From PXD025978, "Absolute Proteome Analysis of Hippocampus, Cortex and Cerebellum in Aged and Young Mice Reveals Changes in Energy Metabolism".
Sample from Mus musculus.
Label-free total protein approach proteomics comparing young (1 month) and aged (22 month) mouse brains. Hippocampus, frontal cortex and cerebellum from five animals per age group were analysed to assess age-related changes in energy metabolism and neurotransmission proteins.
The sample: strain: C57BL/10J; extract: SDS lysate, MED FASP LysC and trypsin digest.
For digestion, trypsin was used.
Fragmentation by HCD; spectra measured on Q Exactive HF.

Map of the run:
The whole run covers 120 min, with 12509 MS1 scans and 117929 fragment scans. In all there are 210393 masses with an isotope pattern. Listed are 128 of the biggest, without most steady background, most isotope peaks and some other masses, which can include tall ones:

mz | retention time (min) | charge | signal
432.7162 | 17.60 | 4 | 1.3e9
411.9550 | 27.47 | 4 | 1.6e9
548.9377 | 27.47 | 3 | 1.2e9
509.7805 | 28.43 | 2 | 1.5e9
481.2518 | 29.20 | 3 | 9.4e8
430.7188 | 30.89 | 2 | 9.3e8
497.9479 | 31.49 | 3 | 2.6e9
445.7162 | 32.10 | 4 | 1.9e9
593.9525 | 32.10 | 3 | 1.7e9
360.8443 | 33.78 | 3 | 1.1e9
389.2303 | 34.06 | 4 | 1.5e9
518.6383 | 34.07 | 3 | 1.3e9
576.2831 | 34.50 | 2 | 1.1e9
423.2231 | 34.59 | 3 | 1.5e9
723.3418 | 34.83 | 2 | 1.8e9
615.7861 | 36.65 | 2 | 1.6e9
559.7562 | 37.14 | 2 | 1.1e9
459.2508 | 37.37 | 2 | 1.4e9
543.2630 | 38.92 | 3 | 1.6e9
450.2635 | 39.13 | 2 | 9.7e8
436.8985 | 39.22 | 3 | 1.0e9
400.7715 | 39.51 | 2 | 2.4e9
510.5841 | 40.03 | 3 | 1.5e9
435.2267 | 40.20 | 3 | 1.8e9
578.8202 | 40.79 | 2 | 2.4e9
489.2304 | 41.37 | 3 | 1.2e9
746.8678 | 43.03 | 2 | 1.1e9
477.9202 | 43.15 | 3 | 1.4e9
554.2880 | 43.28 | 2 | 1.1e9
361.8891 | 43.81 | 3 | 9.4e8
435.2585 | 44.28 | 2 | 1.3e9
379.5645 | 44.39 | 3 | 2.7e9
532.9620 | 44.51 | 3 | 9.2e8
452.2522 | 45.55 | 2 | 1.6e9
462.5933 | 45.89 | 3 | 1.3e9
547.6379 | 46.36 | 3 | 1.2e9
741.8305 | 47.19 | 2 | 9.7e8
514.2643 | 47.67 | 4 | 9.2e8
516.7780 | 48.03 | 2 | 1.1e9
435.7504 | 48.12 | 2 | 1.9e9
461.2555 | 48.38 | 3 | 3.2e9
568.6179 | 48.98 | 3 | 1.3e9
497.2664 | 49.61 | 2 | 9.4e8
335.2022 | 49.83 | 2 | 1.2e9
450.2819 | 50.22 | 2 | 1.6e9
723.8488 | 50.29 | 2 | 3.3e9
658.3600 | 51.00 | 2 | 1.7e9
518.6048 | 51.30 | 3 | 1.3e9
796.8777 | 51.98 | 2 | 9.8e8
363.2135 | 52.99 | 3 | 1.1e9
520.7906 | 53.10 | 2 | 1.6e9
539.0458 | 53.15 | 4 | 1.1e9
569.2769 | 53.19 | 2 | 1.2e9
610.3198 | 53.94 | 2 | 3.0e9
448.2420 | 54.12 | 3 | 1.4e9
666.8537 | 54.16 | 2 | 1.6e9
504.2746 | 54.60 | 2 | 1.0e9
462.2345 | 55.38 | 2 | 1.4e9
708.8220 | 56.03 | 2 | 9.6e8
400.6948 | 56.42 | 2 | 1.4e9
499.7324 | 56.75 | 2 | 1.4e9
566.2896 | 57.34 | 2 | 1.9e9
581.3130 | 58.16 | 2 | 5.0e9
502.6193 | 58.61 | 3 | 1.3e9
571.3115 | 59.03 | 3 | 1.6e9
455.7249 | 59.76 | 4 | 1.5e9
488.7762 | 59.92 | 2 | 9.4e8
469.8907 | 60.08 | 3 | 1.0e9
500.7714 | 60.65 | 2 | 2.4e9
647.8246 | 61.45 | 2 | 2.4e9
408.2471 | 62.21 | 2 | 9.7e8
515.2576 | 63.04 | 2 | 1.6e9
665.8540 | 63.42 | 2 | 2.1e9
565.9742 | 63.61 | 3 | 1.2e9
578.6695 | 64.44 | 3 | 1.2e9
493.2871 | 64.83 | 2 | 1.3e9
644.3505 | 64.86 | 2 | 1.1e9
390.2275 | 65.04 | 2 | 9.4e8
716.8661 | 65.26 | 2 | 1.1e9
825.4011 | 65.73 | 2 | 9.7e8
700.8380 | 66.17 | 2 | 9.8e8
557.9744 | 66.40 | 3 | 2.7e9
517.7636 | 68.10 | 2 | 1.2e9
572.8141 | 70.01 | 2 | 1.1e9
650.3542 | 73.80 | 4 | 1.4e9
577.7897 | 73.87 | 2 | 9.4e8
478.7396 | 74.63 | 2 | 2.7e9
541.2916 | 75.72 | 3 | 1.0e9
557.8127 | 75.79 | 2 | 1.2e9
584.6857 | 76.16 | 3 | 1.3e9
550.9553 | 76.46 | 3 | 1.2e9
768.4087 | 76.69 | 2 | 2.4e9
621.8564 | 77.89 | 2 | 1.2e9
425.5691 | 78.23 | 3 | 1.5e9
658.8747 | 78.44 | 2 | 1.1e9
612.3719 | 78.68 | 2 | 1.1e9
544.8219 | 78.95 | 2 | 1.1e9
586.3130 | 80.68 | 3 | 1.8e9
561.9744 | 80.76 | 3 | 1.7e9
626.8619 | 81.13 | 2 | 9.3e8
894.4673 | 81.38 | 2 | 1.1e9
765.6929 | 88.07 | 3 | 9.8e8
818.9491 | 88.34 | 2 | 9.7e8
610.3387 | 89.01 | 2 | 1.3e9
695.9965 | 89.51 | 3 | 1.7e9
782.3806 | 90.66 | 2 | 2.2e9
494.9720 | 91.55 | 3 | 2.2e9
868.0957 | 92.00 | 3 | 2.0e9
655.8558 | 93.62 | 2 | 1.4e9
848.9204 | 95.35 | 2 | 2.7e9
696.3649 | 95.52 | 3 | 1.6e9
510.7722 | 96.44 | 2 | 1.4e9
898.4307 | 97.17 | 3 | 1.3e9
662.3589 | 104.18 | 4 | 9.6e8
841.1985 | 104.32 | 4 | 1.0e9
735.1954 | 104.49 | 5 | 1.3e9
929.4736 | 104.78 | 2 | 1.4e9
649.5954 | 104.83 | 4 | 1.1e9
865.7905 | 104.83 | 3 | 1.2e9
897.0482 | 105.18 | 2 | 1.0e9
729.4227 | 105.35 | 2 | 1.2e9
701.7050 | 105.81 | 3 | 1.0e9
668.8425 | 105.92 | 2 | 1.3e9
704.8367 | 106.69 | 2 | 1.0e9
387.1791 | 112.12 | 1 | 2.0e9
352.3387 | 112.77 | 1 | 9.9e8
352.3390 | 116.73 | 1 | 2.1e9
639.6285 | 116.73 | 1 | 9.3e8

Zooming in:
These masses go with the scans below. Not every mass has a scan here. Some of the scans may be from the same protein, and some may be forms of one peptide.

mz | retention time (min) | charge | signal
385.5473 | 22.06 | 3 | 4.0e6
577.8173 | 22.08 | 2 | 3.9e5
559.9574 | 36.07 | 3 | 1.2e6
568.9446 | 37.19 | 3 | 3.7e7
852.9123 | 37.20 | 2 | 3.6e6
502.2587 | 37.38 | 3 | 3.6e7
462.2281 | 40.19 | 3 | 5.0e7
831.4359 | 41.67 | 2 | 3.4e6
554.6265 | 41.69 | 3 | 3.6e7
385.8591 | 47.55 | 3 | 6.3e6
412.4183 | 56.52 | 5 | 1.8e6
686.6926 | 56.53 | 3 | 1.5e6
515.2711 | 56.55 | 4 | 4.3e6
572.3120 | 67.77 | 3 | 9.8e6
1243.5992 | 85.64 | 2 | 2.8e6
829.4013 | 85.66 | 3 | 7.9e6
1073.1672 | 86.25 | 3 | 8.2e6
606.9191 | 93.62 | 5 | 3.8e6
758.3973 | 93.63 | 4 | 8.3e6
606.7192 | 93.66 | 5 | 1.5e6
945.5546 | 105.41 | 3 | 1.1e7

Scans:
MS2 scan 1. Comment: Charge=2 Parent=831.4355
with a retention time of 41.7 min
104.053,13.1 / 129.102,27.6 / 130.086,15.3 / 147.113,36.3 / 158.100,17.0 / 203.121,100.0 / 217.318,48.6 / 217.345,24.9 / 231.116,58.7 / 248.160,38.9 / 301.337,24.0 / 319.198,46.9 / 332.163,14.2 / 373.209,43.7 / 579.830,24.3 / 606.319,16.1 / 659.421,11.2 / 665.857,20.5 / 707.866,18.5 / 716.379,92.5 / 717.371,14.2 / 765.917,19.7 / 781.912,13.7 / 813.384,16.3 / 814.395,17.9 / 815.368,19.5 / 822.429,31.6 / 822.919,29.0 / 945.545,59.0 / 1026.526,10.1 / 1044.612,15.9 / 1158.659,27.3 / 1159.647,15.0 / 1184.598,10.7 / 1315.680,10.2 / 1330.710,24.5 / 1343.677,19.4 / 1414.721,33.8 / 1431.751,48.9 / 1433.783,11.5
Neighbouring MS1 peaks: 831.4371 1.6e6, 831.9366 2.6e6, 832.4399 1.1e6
Candidate: MVTGDNVNTARAIATK (99%)
Fragment assignments: y1 +K 147.113; y2 +T 248.160; y3 +A 319.198; y6 +RAI 659.421; y9 +NTA 945.545; y10 +V 1044.612; y11 +N 1158.659; y11++ 579.830; y13 +GD 1330.710; y13++ 665.857; y14 +T 1431.751; y14++ 716.379; y15++ +V 765.917; b2 +MV 231.116; b3 +T 332.163; b13 1343.677; b14 +A 1414.721; b14++ 707.866; y1-H2O 129.102; y1-NH3 130.086; a2 203.121; a13 1315.680; p-H2O++ 822.429; p-NH3++ 822.919; Imm-M 104.053

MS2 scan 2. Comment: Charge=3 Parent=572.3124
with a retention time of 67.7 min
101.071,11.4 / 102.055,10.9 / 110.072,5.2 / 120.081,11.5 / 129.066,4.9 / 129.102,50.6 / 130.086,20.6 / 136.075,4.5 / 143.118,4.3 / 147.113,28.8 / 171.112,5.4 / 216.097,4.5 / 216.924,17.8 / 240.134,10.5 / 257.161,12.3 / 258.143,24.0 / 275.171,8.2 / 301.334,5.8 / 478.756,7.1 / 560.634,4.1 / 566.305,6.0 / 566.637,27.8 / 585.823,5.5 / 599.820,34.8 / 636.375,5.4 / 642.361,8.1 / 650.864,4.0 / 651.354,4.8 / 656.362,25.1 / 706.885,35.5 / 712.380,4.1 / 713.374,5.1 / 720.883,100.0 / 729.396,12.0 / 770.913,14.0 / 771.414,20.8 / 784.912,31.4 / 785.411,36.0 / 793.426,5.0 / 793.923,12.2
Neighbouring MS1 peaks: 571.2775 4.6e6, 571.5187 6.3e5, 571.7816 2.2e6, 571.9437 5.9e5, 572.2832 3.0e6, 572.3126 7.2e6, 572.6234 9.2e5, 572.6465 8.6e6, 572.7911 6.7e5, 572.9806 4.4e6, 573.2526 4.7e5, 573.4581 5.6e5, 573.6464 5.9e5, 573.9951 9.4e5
Candidate: [-17.0265]-QFRGLQSRIELEQK (99%)
Fragment assignments: y1 +K 147.113; y2 +Q 275.171; y11++ 650.864; b6 713.374; b8++ +SR 478.756; b10++ +IE 599.820; b11++ +L 656.362; b12++ +E 720.883; b13++ +Q 784.912; y1-H2O 129.102; y1-NH3 130.086; y2-H2O 257.161; y2-NH3 258.143; p-H2O+++ 566.305; p-NH3+++ 566.637; int(GL-CO) 143.118; int(GL) 171.112; int(QS) 216.097; Imm-Q 101.071; Imm-E 102.055; Imm-F 120.081; b13++ isotope 785.411

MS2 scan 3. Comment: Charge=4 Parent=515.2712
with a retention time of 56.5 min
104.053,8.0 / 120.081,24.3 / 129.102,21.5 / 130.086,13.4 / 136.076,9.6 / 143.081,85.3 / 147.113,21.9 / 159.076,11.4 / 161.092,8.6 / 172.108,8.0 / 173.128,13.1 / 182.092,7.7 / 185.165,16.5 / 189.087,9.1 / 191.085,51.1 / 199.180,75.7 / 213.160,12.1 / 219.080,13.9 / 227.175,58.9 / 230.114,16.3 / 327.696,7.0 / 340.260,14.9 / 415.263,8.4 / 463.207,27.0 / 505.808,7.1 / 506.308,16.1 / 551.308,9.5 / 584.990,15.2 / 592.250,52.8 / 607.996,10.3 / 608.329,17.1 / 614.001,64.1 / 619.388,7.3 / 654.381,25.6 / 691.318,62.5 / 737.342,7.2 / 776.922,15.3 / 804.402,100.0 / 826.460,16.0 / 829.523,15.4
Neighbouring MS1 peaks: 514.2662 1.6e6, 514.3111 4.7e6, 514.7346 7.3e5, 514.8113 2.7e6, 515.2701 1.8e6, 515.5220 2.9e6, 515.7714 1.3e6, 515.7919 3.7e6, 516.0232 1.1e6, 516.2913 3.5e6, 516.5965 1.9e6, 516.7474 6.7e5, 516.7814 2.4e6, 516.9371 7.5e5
Candidate: SMSTVIRKPEGGFRMFSK (90%)
Fragment assignments: y1 +K 147.113; y13++ 776.922; y14++ +V 826.460; y14+++ 551.308; y15+++ +T 584.990; y16+++ +S 614.001; b2 +SM 219.080; y1-H2O 129.102; y1-NH3 130.086; a2 191.085; Imm-M 104.053; Imm-F 120.081

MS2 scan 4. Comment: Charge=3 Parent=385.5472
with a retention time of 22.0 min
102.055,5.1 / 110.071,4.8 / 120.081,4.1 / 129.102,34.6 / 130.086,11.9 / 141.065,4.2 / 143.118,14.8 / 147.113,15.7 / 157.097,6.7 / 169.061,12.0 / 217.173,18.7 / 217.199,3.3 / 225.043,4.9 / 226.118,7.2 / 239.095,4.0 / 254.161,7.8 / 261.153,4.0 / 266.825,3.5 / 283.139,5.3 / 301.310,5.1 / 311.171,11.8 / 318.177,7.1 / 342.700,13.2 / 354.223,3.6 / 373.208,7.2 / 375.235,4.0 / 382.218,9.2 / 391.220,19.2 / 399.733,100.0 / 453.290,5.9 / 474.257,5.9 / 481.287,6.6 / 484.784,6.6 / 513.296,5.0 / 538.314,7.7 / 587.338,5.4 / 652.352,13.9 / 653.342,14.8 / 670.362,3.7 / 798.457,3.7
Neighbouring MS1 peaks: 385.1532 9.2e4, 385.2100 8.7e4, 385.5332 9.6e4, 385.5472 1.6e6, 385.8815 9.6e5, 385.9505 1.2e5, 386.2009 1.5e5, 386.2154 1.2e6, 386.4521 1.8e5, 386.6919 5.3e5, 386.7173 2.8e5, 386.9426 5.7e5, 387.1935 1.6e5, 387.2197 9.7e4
Candidate: EGGLPRQVGNK (99%)
Fragment assignments: y1 +K 147.113; y2 +N 261.153; y3 +G 318.177; y7 798.457; y7++ 399.733; y9++ +GL 484.784; y10++ +G 513.296; y1-H2O 129.102; y1-NH3 130.086; y7-NH3++ 391.220; b2-H2O 169.061; a1 102.055; int(VG) 157.097; int(PR) 254.161; int(PRQ) 382.218; int(PRQV) 481.287; int(PRQVGN) 652.352

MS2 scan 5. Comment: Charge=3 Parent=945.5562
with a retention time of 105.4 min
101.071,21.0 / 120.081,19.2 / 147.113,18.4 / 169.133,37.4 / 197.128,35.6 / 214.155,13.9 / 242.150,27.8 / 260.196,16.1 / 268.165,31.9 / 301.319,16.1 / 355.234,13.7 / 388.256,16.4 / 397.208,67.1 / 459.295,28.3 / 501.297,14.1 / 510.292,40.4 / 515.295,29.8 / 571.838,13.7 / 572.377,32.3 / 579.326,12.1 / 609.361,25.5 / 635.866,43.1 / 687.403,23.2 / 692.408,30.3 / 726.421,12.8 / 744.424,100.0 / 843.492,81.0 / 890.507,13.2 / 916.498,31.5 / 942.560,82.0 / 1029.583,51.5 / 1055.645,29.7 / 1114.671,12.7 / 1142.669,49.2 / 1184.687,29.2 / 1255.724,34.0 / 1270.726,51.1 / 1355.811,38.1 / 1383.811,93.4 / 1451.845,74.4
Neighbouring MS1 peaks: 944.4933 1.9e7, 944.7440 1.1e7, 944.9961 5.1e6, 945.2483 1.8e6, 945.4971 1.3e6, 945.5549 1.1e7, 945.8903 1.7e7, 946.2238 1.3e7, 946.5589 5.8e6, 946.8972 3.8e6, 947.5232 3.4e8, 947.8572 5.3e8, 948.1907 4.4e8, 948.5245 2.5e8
Candidate: FSIIRNGQLIQLPVAEIVVGDIAQIK (99%)
Fragment assignments: y1 +K 147.113; y2 +I 260.196; y3 +Q 388.256; y4 +A 459.295; y5 +I 572.377; y6 +D 687.403; y7 +G 744.424; y8 +V 843.492; y9 +V 942.560; y10 +I 1055.645; y11 +E 1184.687; y12 +A 1255.724; y14 +PV 1451.845; y14++ 726.421; b8 916.498; b9 +L 1029.583; b9++ 515.295; b10 +I 1142.669; b10++ 571.838; b11 +Q 1270.726; b11++ 635.866; b12 +L 1383.811; b12++ 692.408; b16++ 890.507; a10 1114.671; a12 1355.811; int(PV-CO) 169.133; int(PV) 197.128; int(QL-CO) 214.155; int(QL) 242.150; int(PVA) 268.165; int(QLI) 355.234; int(PVAE) 397.208; int(PVAEI) 510.292; int(PVAEIV) 609.361; Imm-Q 101.071; Imm-F 120.081

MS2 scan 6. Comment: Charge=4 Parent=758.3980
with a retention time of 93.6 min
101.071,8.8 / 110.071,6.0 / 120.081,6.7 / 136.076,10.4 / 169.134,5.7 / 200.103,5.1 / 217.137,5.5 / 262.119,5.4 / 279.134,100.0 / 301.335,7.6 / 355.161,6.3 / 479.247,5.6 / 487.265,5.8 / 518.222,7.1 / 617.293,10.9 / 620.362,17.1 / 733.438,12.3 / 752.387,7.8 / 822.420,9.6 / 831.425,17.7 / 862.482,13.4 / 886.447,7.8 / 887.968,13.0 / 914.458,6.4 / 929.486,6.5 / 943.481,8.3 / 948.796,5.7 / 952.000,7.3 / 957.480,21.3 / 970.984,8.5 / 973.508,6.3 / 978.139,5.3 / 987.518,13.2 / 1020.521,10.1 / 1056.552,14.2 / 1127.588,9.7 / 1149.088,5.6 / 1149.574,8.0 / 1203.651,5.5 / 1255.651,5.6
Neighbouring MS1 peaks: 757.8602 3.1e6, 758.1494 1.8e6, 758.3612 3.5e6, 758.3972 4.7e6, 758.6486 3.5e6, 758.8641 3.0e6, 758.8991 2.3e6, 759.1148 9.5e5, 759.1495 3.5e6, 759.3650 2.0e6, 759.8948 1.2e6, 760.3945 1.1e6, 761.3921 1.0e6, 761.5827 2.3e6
Candidate: LMELRGADAVAQISAHYGGVQEICTRLK isolated at M+1 (99%)
Fragment assignments: y5 620.362; y6 +I 733.438; y7 +E 862.482; y11 1203.651; y13++ +HY 752.387; y15++ +SA 831.425; y16++ +I 887.968; y17++ +Q 952.000; y18++ +A 987.518; b4 487.265; b8 886.447; b9 +A 957.480; b9++ 479.247; b10 +V 1056.552; b11 +A 1127.588; b12 +Q 1255.651; b19++ 970.984; b20++ +V 1020.521; b22++ +QE 1149.088; y8-NH3 973.508; y15-H2O++ 822.420; y17-NH3++ 943.481; a2 217.137; a9 929.486; int(AQ) 200.103; Imm-Q 101.071; Imm-H 110.071; Imm-Y 136.076

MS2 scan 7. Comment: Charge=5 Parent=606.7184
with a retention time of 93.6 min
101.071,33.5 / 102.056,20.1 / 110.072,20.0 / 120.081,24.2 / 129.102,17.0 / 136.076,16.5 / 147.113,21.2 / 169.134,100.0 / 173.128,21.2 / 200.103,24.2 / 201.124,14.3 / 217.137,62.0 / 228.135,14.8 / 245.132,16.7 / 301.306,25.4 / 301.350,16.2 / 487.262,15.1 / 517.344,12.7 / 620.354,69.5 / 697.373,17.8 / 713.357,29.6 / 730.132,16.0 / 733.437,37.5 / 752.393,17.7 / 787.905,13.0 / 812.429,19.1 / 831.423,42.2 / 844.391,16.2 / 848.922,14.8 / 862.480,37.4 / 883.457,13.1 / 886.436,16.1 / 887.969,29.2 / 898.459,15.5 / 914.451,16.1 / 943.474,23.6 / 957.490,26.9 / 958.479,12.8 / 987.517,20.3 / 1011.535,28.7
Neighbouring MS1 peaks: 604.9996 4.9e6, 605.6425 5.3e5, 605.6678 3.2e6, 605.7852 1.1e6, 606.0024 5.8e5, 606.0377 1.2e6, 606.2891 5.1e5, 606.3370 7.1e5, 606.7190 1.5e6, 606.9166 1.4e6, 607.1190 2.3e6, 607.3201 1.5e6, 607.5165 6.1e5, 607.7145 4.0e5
Candidate: LMELRGADAVAQISAHYGGVQEICTRLK (99%)
Fragment assignments: y1 +K 147.113; y4 +TRL 517.344; y5 +C 620.354; y6 +I 733.437; y7 +E 862.480; y13++ 752.393; y14++ +A 787.905; y15++ +S 831.423; y16++ +I 887.969; y18++ +AQ 987.517; b2 +LM 245.132; b4 +EL 487.262; b8 886.436; b9 +A 957.490; y1-H2O 129.102; y17-NH3++ 943.474; a2 217.137; int(IS-CO) 173.128; int(AQ) 200.103; int(IS) 201.124; int(VQ) 228.135; Imm-Q 101.071; Imm-E 102.056; Imm-H 110.072; Imm-Y 136.076

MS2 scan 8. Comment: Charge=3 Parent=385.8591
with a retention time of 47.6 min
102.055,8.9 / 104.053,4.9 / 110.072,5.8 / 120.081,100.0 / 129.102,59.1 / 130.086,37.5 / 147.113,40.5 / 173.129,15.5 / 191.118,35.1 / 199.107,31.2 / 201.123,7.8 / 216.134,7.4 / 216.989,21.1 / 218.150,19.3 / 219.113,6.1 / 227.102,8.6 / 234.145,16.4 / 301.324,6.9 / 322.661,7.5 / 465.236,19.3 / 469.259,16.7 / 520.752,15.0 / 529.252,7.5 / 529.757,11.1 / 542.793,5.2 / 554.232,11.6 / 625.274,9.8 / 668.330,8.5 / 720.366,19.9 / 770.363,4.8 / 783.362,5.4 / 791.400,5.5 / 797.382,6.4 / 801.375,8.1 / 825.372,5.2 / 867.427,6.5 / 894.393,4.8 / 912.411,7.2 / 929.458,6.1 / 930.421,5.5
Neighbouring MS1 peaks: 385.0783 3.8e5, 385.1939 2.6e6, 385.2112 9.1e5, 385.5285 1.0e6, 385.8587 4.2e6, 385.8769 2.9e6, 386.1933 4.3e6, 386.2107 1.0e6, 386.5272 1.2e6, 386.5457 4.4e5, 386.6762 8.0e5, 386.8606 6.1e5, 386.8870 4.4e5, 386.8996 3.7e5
Candidate: PEGGFRMFSK (99%)
Fragment assignments: y1 +K 147.113; y2 +S 234.145; y8 929.458; y8++ 465.236; y9++ +E 529.757; b2 +PE 227.102; b6++ 322.661; y1-H2O 129.102; y1-NH3 130.086; y2-H2O 216.134; y9-H2O++ 520.752; a2 199.107; Imm-E 102.055; Imm-M 104.053; Imm-F 120.081

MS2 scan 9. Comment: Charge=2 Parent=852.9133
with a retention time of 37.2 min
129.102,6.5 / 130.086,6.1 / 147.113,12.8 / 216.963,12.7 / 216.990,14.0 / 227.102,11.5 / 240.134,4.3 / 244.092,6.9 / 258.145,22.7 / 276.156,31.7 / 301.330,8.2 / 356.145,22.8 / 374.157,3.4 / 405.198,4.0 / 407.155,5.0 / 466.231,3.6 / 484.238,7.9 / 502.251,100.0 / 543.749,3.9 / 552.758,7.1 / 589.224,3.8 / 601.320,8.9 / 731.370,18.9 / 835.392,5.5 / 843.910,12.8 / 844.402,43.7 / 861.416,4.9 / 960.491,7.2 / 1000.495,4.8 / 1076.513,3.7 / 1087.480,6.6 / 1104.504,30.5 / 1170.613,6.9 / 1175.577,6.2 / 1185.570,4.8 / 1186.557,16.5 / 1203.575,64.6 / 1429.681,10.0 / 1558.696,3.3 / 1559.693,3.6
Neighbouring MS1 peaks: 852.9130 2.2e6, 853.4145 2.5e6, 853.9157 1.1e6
Candidate: QDYQAVRNEVPEEK (99%)
Fragment assignments: y1 +K 147.113; y2 +E 276.156; y3 +E 405.198; y4 +P 502.251; y5 +V 601.320; y7 +NE 844.402; y8 +R 1000.495; y10 +AV 1170.613; y12++ +YQ 731.370; b2 +QD 244.092; b3 +Y 407.155; b7 861.416; b9 +NE 1104.504; b9++ 552.758; b10 +V 1203.575; b12 +PE 1429.681; b13 +E 1558.696; y1-H2O 129.102; y1-NH3 130.086; y2-H2O 258.145; y4-H2O 484.238; b5-NH3 589.224; b9-NH3 1087.480; b9-H2O++ 543.749; b10-H2O 1185.570; b10-NH3 1186.557; a9 1076.513; a10 1175.577; p-H2O++ 843.910; int(PE) 227.102; int(PEE) 356.145; b13 isotope 1559.693

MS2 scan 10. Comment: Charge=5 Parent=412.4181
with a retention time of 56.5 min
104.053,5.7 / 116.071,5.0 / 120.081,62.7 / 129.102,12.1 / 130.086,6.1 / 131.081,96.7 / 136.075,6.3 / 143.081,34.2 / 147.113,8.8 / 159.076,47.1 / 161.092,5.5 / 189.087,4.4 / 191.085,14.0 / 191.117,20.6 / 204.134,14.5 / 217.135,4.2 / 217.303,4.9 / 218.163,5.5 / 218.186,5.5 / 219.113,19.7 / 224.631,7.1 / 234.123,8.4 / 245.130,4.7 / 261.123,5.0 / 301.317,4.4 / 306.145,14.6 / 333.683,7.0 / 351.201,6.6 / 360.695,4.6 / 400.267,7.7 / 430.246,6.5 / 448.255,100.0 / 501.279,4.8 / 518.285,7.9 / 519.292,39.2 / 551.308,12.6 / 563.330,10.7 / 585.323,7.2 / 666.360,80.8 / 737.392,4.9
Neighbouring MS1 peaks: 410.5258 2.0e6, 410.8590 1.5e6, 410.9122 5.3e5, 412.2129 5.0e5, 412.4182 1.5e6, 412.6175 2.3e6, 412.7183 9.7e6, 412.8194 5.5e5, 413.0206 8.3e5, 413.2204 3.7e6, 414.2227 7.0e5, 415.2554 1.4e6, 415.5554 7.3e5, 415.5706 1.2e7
Candidate: SMSTVIRKPEGGFRMFSK (60%); anything else (40%)
Fragment assignments: y1 +K 147.113; y13+++ 518.285; y14+++ +V 551.308; y1-H2O 129.102; y1-NH3 130.086; a2 191.085; Imm-M 104.053; Imm-F 120.081
Looks chimeric with: SAFAPFGK (2+), giving b2 159.076; y2 204.134; b3 306.145; y3 351.201; y4 448.255; y5 519.292; y6 666.360

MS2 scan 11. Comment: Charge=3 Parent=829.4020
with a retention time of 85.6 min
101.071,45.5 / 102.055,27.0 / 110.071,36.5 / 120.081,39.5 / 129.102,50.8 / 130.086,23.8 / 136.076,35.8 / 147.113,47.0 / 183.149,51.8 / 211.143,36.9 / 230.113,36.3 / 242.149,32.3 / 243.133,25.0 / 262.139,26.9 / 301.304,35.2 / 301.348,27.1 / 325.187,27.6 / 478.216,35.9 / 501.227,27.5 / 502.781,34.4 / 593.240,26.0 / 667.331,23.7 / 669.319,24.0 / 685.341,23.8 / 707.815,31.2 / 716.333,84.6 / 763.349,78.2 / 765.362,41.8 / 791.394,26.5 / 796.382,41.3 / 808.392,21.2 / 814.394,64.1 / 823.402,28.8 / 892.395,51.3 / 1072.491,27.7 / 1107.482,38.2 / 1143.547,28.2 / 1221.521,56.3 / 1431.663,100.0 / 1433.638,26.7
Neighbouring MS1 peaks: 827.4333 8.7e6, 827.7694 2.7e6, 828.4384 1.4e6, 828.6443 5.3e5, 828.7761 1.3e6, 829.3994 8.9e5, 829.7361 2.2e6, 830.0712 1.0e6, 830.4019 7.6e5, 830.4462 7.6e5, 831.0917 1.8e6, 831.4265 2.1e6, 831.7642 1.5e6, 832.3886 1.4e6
Candidate: TQDGVALEIQPLNSQEGLDSEDK (99%)
Fragment assignments: y1 +K 147.113; y2 +D 262.139; y4 +SE 478.216; y5 +D 593.240; y7 +GL 763.349; y8 +E 892.395; y10 +SQ 1107.482; y11 +N 1221.521; y13 +PL 1431.663; y13++ 716.333; b2 +TQ 230.113; b5 +DGV 501.227; b7 +AL 685.341; b8 +E 814.394; y1-H2O 129.102; y1-NH3 130.086; y13-NH3++ 707.815; b7-H2O 667.331; b8-H2O 796.382; p-H2O+++ 823.402; int(PL-CO) 183.149; int(PL) 211.143; int(IQ) 242.149; int(LE) 243.133; int(PLN) 325.187; int(PLNSQE) 669.319; Imm-Q 101.071; Imm-E 102.055

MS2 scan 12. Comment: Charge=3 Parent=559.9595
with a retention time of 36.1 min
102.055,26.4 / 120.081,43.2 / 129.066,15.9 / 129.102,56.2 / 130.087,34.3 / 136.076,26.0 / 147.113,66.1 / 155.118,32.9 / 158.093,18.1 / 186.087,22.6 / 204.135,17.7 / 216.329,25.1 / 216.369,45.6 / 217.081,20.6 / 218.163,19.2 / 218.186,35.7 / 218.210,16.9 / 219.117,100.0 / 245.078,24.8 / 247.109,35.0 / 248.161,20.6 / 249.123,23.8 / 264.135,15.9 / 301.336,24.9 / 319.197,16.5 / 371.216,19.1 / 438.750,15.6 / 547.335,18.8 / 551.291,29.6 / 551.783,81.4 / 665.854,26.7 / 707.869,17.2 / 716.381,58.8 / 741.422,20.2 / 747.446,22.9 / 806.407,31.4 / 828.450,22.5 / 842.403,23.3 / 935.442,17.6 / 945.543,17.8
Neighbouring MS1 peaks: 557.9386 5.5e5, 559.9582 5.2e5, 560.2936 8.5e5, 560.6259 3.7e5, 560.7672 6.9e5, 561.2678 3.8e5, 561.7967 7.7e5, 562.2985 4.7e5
Compared with scan 1, this peptide measures about 16.00 Da heavier. Recurring here: scan 1's y1, y2, y3, y9, y13++ and y14++. Moved by the same mass: that scan's b2 to 247.109.
Candidate: M[+15.9949]VTGDNVNTARAIATK (90%)
Fragment assignments: y1 +K 147.113; y2 +T 248.161; y3 +A 319.197; y9 945.543; y13++ 665.854; y14++ +T 716.381; b2 +M[+15.9949]V 247.109; y1-H2O 129.102; y1-NH3 130.087; y14-NH3++ 707.869; a2 219.117

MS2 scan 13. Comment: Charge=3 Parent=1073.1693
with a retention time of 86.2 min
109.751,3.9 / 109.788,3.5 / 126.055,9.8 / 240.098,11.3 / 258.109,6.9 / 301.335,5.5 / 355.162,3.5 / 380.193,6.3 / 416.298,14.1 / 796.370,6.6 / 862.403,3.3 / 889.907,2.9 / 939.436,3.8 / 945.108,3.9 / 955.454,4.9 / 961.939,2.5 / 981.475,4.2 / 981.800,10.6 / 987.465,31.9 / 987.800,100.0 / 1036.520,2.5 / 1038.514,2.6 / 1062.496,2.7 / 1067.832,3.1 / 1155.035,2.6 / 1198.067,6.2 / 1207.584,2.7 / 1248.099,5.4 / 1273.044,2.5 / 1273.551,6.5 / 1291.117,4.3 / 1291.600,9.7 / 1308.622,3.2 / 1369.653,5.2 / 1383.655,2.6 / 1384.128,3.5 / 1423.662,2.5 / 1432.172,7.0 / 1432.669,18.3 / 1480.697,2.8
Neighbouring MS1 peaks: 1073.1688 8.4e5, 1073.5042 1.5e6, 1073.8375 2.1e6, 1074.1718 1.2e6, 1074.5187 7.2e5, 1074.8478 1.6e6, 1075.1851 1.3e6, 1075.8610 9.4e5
Candidate: [+42.0106]-TNPPGQSVSANTVAESHEGEFGCTLMDLRK (90%)
Fragment assignments: y3 +LRK 416.298; y9 1036.520; y12 +GEF 1369.653; y17++ 961.939; y22++ 1198.067; y24++ +SV 1291.117; y26++ +GQ 1383.655; y27++ +P 1432.172; y28++ +P 1480.697; y28+++ 987.465; b2 +[+42.0106]-TN 258.109; b3 +P 355.162; b10 981.475; y27-NH3++ 1423.662; b2-H2O 240.098; int(PPGQ) 380.193; y28+++ isotope 987.800; y27++ isotope 1432.669

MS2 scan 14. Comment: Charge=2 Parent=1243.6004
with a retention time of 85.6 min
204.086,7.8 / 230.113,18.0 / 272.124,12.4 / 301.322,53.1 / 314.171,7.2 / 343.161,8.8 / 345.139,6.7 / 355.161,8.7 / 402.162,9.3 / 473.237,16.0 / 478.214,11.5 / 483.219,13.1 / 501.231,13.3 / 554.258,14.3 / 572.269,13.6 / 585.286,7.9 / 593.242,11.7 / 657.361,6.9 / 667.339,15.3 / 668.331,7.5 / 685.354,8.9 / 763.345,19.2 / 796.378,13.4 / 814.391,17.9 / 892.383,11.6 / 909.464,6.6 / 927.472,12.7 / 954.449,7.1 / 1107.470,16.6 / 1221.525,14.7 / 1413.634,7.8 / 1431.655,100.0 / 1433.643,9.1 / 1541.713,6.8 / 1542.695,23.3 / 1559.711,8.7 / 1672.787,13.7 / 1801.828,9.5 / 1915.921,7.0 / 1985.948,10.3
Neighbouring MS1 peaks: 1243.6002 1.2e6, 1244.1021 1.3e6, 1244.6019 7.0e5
Same neutral mass as scan 11, at another charge and at about the same time. Recurring here: that scan's b8, y4, y5, y7, y8, y10, y11 and y13.
Candidate: TQDGVALEIQPLNSQEGLDSEDK (99%)
Fragment assignments: y4 478.214; y5 +D 593.242; y7 +GL 763.345; y8 +E 892.383; y10 +SQ 1107.470; y11 +N 1221.525; y13 +PL 1431.655; y14 +Q 1559.711; y15 +I 1672.787; y16 +E 1801.828; y18 +AL 1985.948; b2 +TQ 230.113; b3 +D 345.139; b4 +G 402.162; b5 +V 501.231; b6 +A 572.269; b7 +L 685.354; b8 +E 814.391; b9 +I 927.472; y13-H2O 1413.634; y14-H2O 1541.713; y14-NH3 1542.695; b5-H2O 483.219; b6-H2O 554.258; b7-H2O 667.339; b7-NH3 668.331; b8-H2O 796.378; b9-H2O 909.464; a5 473.237; int(DGV) 272.124; int(ALE) 314.171; int(DGVA) 343.161

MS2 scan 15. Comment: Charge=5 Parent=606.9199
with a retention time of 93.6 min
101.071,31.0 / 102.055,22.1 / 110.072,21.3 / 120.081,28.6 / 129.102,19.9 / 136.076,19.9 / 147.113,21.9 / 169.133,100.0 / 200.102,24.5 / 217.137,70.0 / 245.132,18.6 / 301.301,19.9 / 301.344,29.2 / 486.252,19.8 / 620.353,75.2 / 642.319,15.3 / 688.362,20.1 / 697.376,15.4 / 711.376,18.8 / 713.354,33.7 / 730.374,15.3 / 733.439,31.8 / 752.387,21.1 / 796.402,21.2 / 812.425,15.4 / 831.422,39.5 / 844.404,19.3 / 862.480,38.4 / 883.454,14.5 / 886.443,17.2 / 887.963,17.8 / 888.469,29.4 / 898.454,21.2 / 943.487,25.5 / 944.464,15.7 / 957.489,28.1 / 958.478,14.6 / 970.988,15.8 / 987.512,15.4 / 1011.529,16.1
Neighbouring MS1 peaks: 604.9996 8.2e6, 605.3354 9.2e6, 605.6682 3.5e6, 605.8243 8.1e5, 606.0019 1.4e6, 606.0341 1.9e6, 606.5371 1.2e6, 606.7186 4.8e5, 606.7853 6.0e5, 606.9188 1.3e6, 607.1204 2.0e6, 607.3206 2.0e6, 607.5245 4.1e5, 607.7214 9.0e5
Candidate: LMELRGADAVAQISAHYGGVQEICTRLK isolated at M+1 (90%)
Fragment assignments: y1 +K 147.113; y5 620.353; y6 +I 733.439; y7 +E 862.480; y13++ 752.387; y15++ +SA 831.422; y16++ +I 887.963; y18++ +AQ 987.512; y23+++ 796.402; b2 +LM 245.132; b8 886.443; b9 +A 957.489; b19++ 970.988; y1-H2O 129.102; y17-NH3++ 943.487; a2 217.137; int(AQ) 200.102; Imm-Q 101.071; Imm-E 102.055; Imm-H 110.072; Imm-Y 136.076; y16++ isotope 888.469

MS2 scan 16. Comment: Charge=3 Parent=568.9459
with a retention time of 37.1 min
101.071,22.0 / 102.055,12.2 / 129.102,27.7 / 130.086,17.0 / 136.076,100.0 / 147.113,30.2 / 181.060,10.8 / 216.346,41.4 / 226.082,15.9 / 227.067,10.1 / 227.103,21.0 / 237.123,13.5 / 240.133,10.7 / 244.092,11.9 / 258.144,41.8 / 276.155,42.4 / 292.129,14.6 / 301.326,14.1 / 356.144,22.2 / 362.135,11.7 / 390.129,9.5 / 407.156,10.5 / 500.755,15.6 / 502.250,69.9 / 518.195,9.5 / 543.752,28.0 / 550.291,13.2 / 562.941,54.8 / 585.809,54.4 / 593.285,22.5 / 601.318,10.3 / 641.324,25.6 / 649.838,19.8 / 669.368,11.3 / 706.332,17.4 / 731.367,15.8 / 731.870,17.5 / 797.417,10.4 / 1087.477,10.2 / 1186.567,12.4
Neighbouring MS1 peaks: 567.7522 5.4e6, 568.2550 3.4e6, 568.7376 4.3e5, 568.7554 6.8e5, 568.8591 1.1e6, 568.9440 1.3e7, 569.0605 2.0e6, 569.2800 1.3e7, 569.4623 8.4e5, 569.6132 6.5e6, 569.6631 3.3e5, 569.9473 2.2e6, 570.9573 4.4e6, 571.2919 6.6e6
Same neutral mass as scan 9, in a different charge state and at about the same time. The peaks in common include that scan's b2, b3, y1, y2, y4, y5 and y12++.
Candidate: QDYQAVRNEVPEEK (99%)
Fragment assignments: y1 +K 147.113; y2 +E 276.155; y4 +PE 502.250; y5 +V 601.318; y8++ +RNE 500.755; y9++ +V 550.291; y10++ +A 585.809; y11++ +Q 649.838; y12++ +Y 731.367; b2 +QD 244.092; b3 +Y 407.156; y1-H2O 129.102; y1-NH3 130.086; y2-H2O 258.144; y11-NH3++ 641.324; b2-H2O 226.082; b2-NH3 227.067; b3-NH3 390.129; b9-NH3 1087.477; b9-H2O++ 543.752; b10-H2O++ 593.285; b12-H2O++ 706.332; a1 101.071; p-H2O+++ 562.941; int(PE) 227.103; int(YQ) 292.129; int(PEE) 356.144; Imm-E 102.055; Imm-Y 136.076; y12++ isotope 731.870

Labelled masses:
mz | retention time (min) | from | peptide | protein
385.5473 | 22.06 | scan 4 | EGGLPRQVGNK | Atp2b4
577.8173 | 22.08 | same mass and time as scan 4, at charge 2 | EGGLPRQVGNK | Atp2b4
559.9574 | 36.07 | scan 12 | M[+15.9949]VTGDNVNTARAIATK | Atp2b4
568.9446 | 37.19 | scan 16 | QDYQAVRNEVPEEK | Atp2b4
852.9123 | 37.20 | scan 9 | QDYQAVRNEVPEEK | Atp2b4
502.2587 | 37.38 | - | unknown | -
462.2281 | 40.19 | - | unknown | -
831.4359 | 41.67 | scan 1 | MVTGDNVNTARAIATK | Atp2b4
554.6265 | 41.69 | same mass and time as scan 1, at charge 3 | MVTGDNVNTARAIATK | Atp2b4
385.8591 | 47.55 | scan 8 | PEGGFRMFSK | Atp2b4
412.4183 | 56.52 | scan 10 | SMSTVIRKPEGGFRMFSK (uncertain) | Atp2b4, if the peptide is right
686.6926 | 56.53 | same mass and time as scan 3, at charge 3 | SMSTVIRKPEGGFRMFSK | Atp2b4
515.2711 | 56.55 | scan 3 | SMSTVIRKPEGGFRMFSK | Atp2b4
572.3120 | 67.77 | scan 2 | [-17.0265]-QFRGLQSRIELEQK | Atp2b4
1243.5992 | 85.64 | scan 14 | TQDGVALEIQPLNSQEGLDSEDK | Atp2b4
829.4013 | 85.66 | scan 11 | TQDGVALEIQPLNSQEGLDSEDK | Atp2b4
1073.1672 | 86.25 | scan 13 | [+42.0106]-TNPPGQSVSANTVAESHEGEFGCTLMDLRK | Atp2b4
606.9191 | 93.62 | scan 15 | LMELRGADAVAQISAHYGGVQEICTRLK isolated at M+1 | Atp2b4
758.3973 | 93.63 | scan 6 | LMELRGADAVAQISAHYGGVQEICTRLK isolated at M+1 | Atp2b4
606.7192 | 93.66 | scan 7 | LMELRGADAVAQISAHYGGVQEICTRLK | Atp2b4
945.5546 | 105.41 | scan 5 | FSIIRNGQLIQLPVAEIVVGDIAQIK | Atp2b4

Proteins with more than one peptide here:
- Scans 1, 2, 3, 4, 5, 6, 7, 8, 9, 11, 12, 13, 14, 15 and 16: 10 peptides of Plasma membrane calcium-transporting ATPase 4 (Atp2b4, Q6Q477). These scans cover residues 2-59, 176-215, 316-338, 525-535, 549-562, 575-592 and 695-710 of its 1205 residues. Scan 10 may belong here too.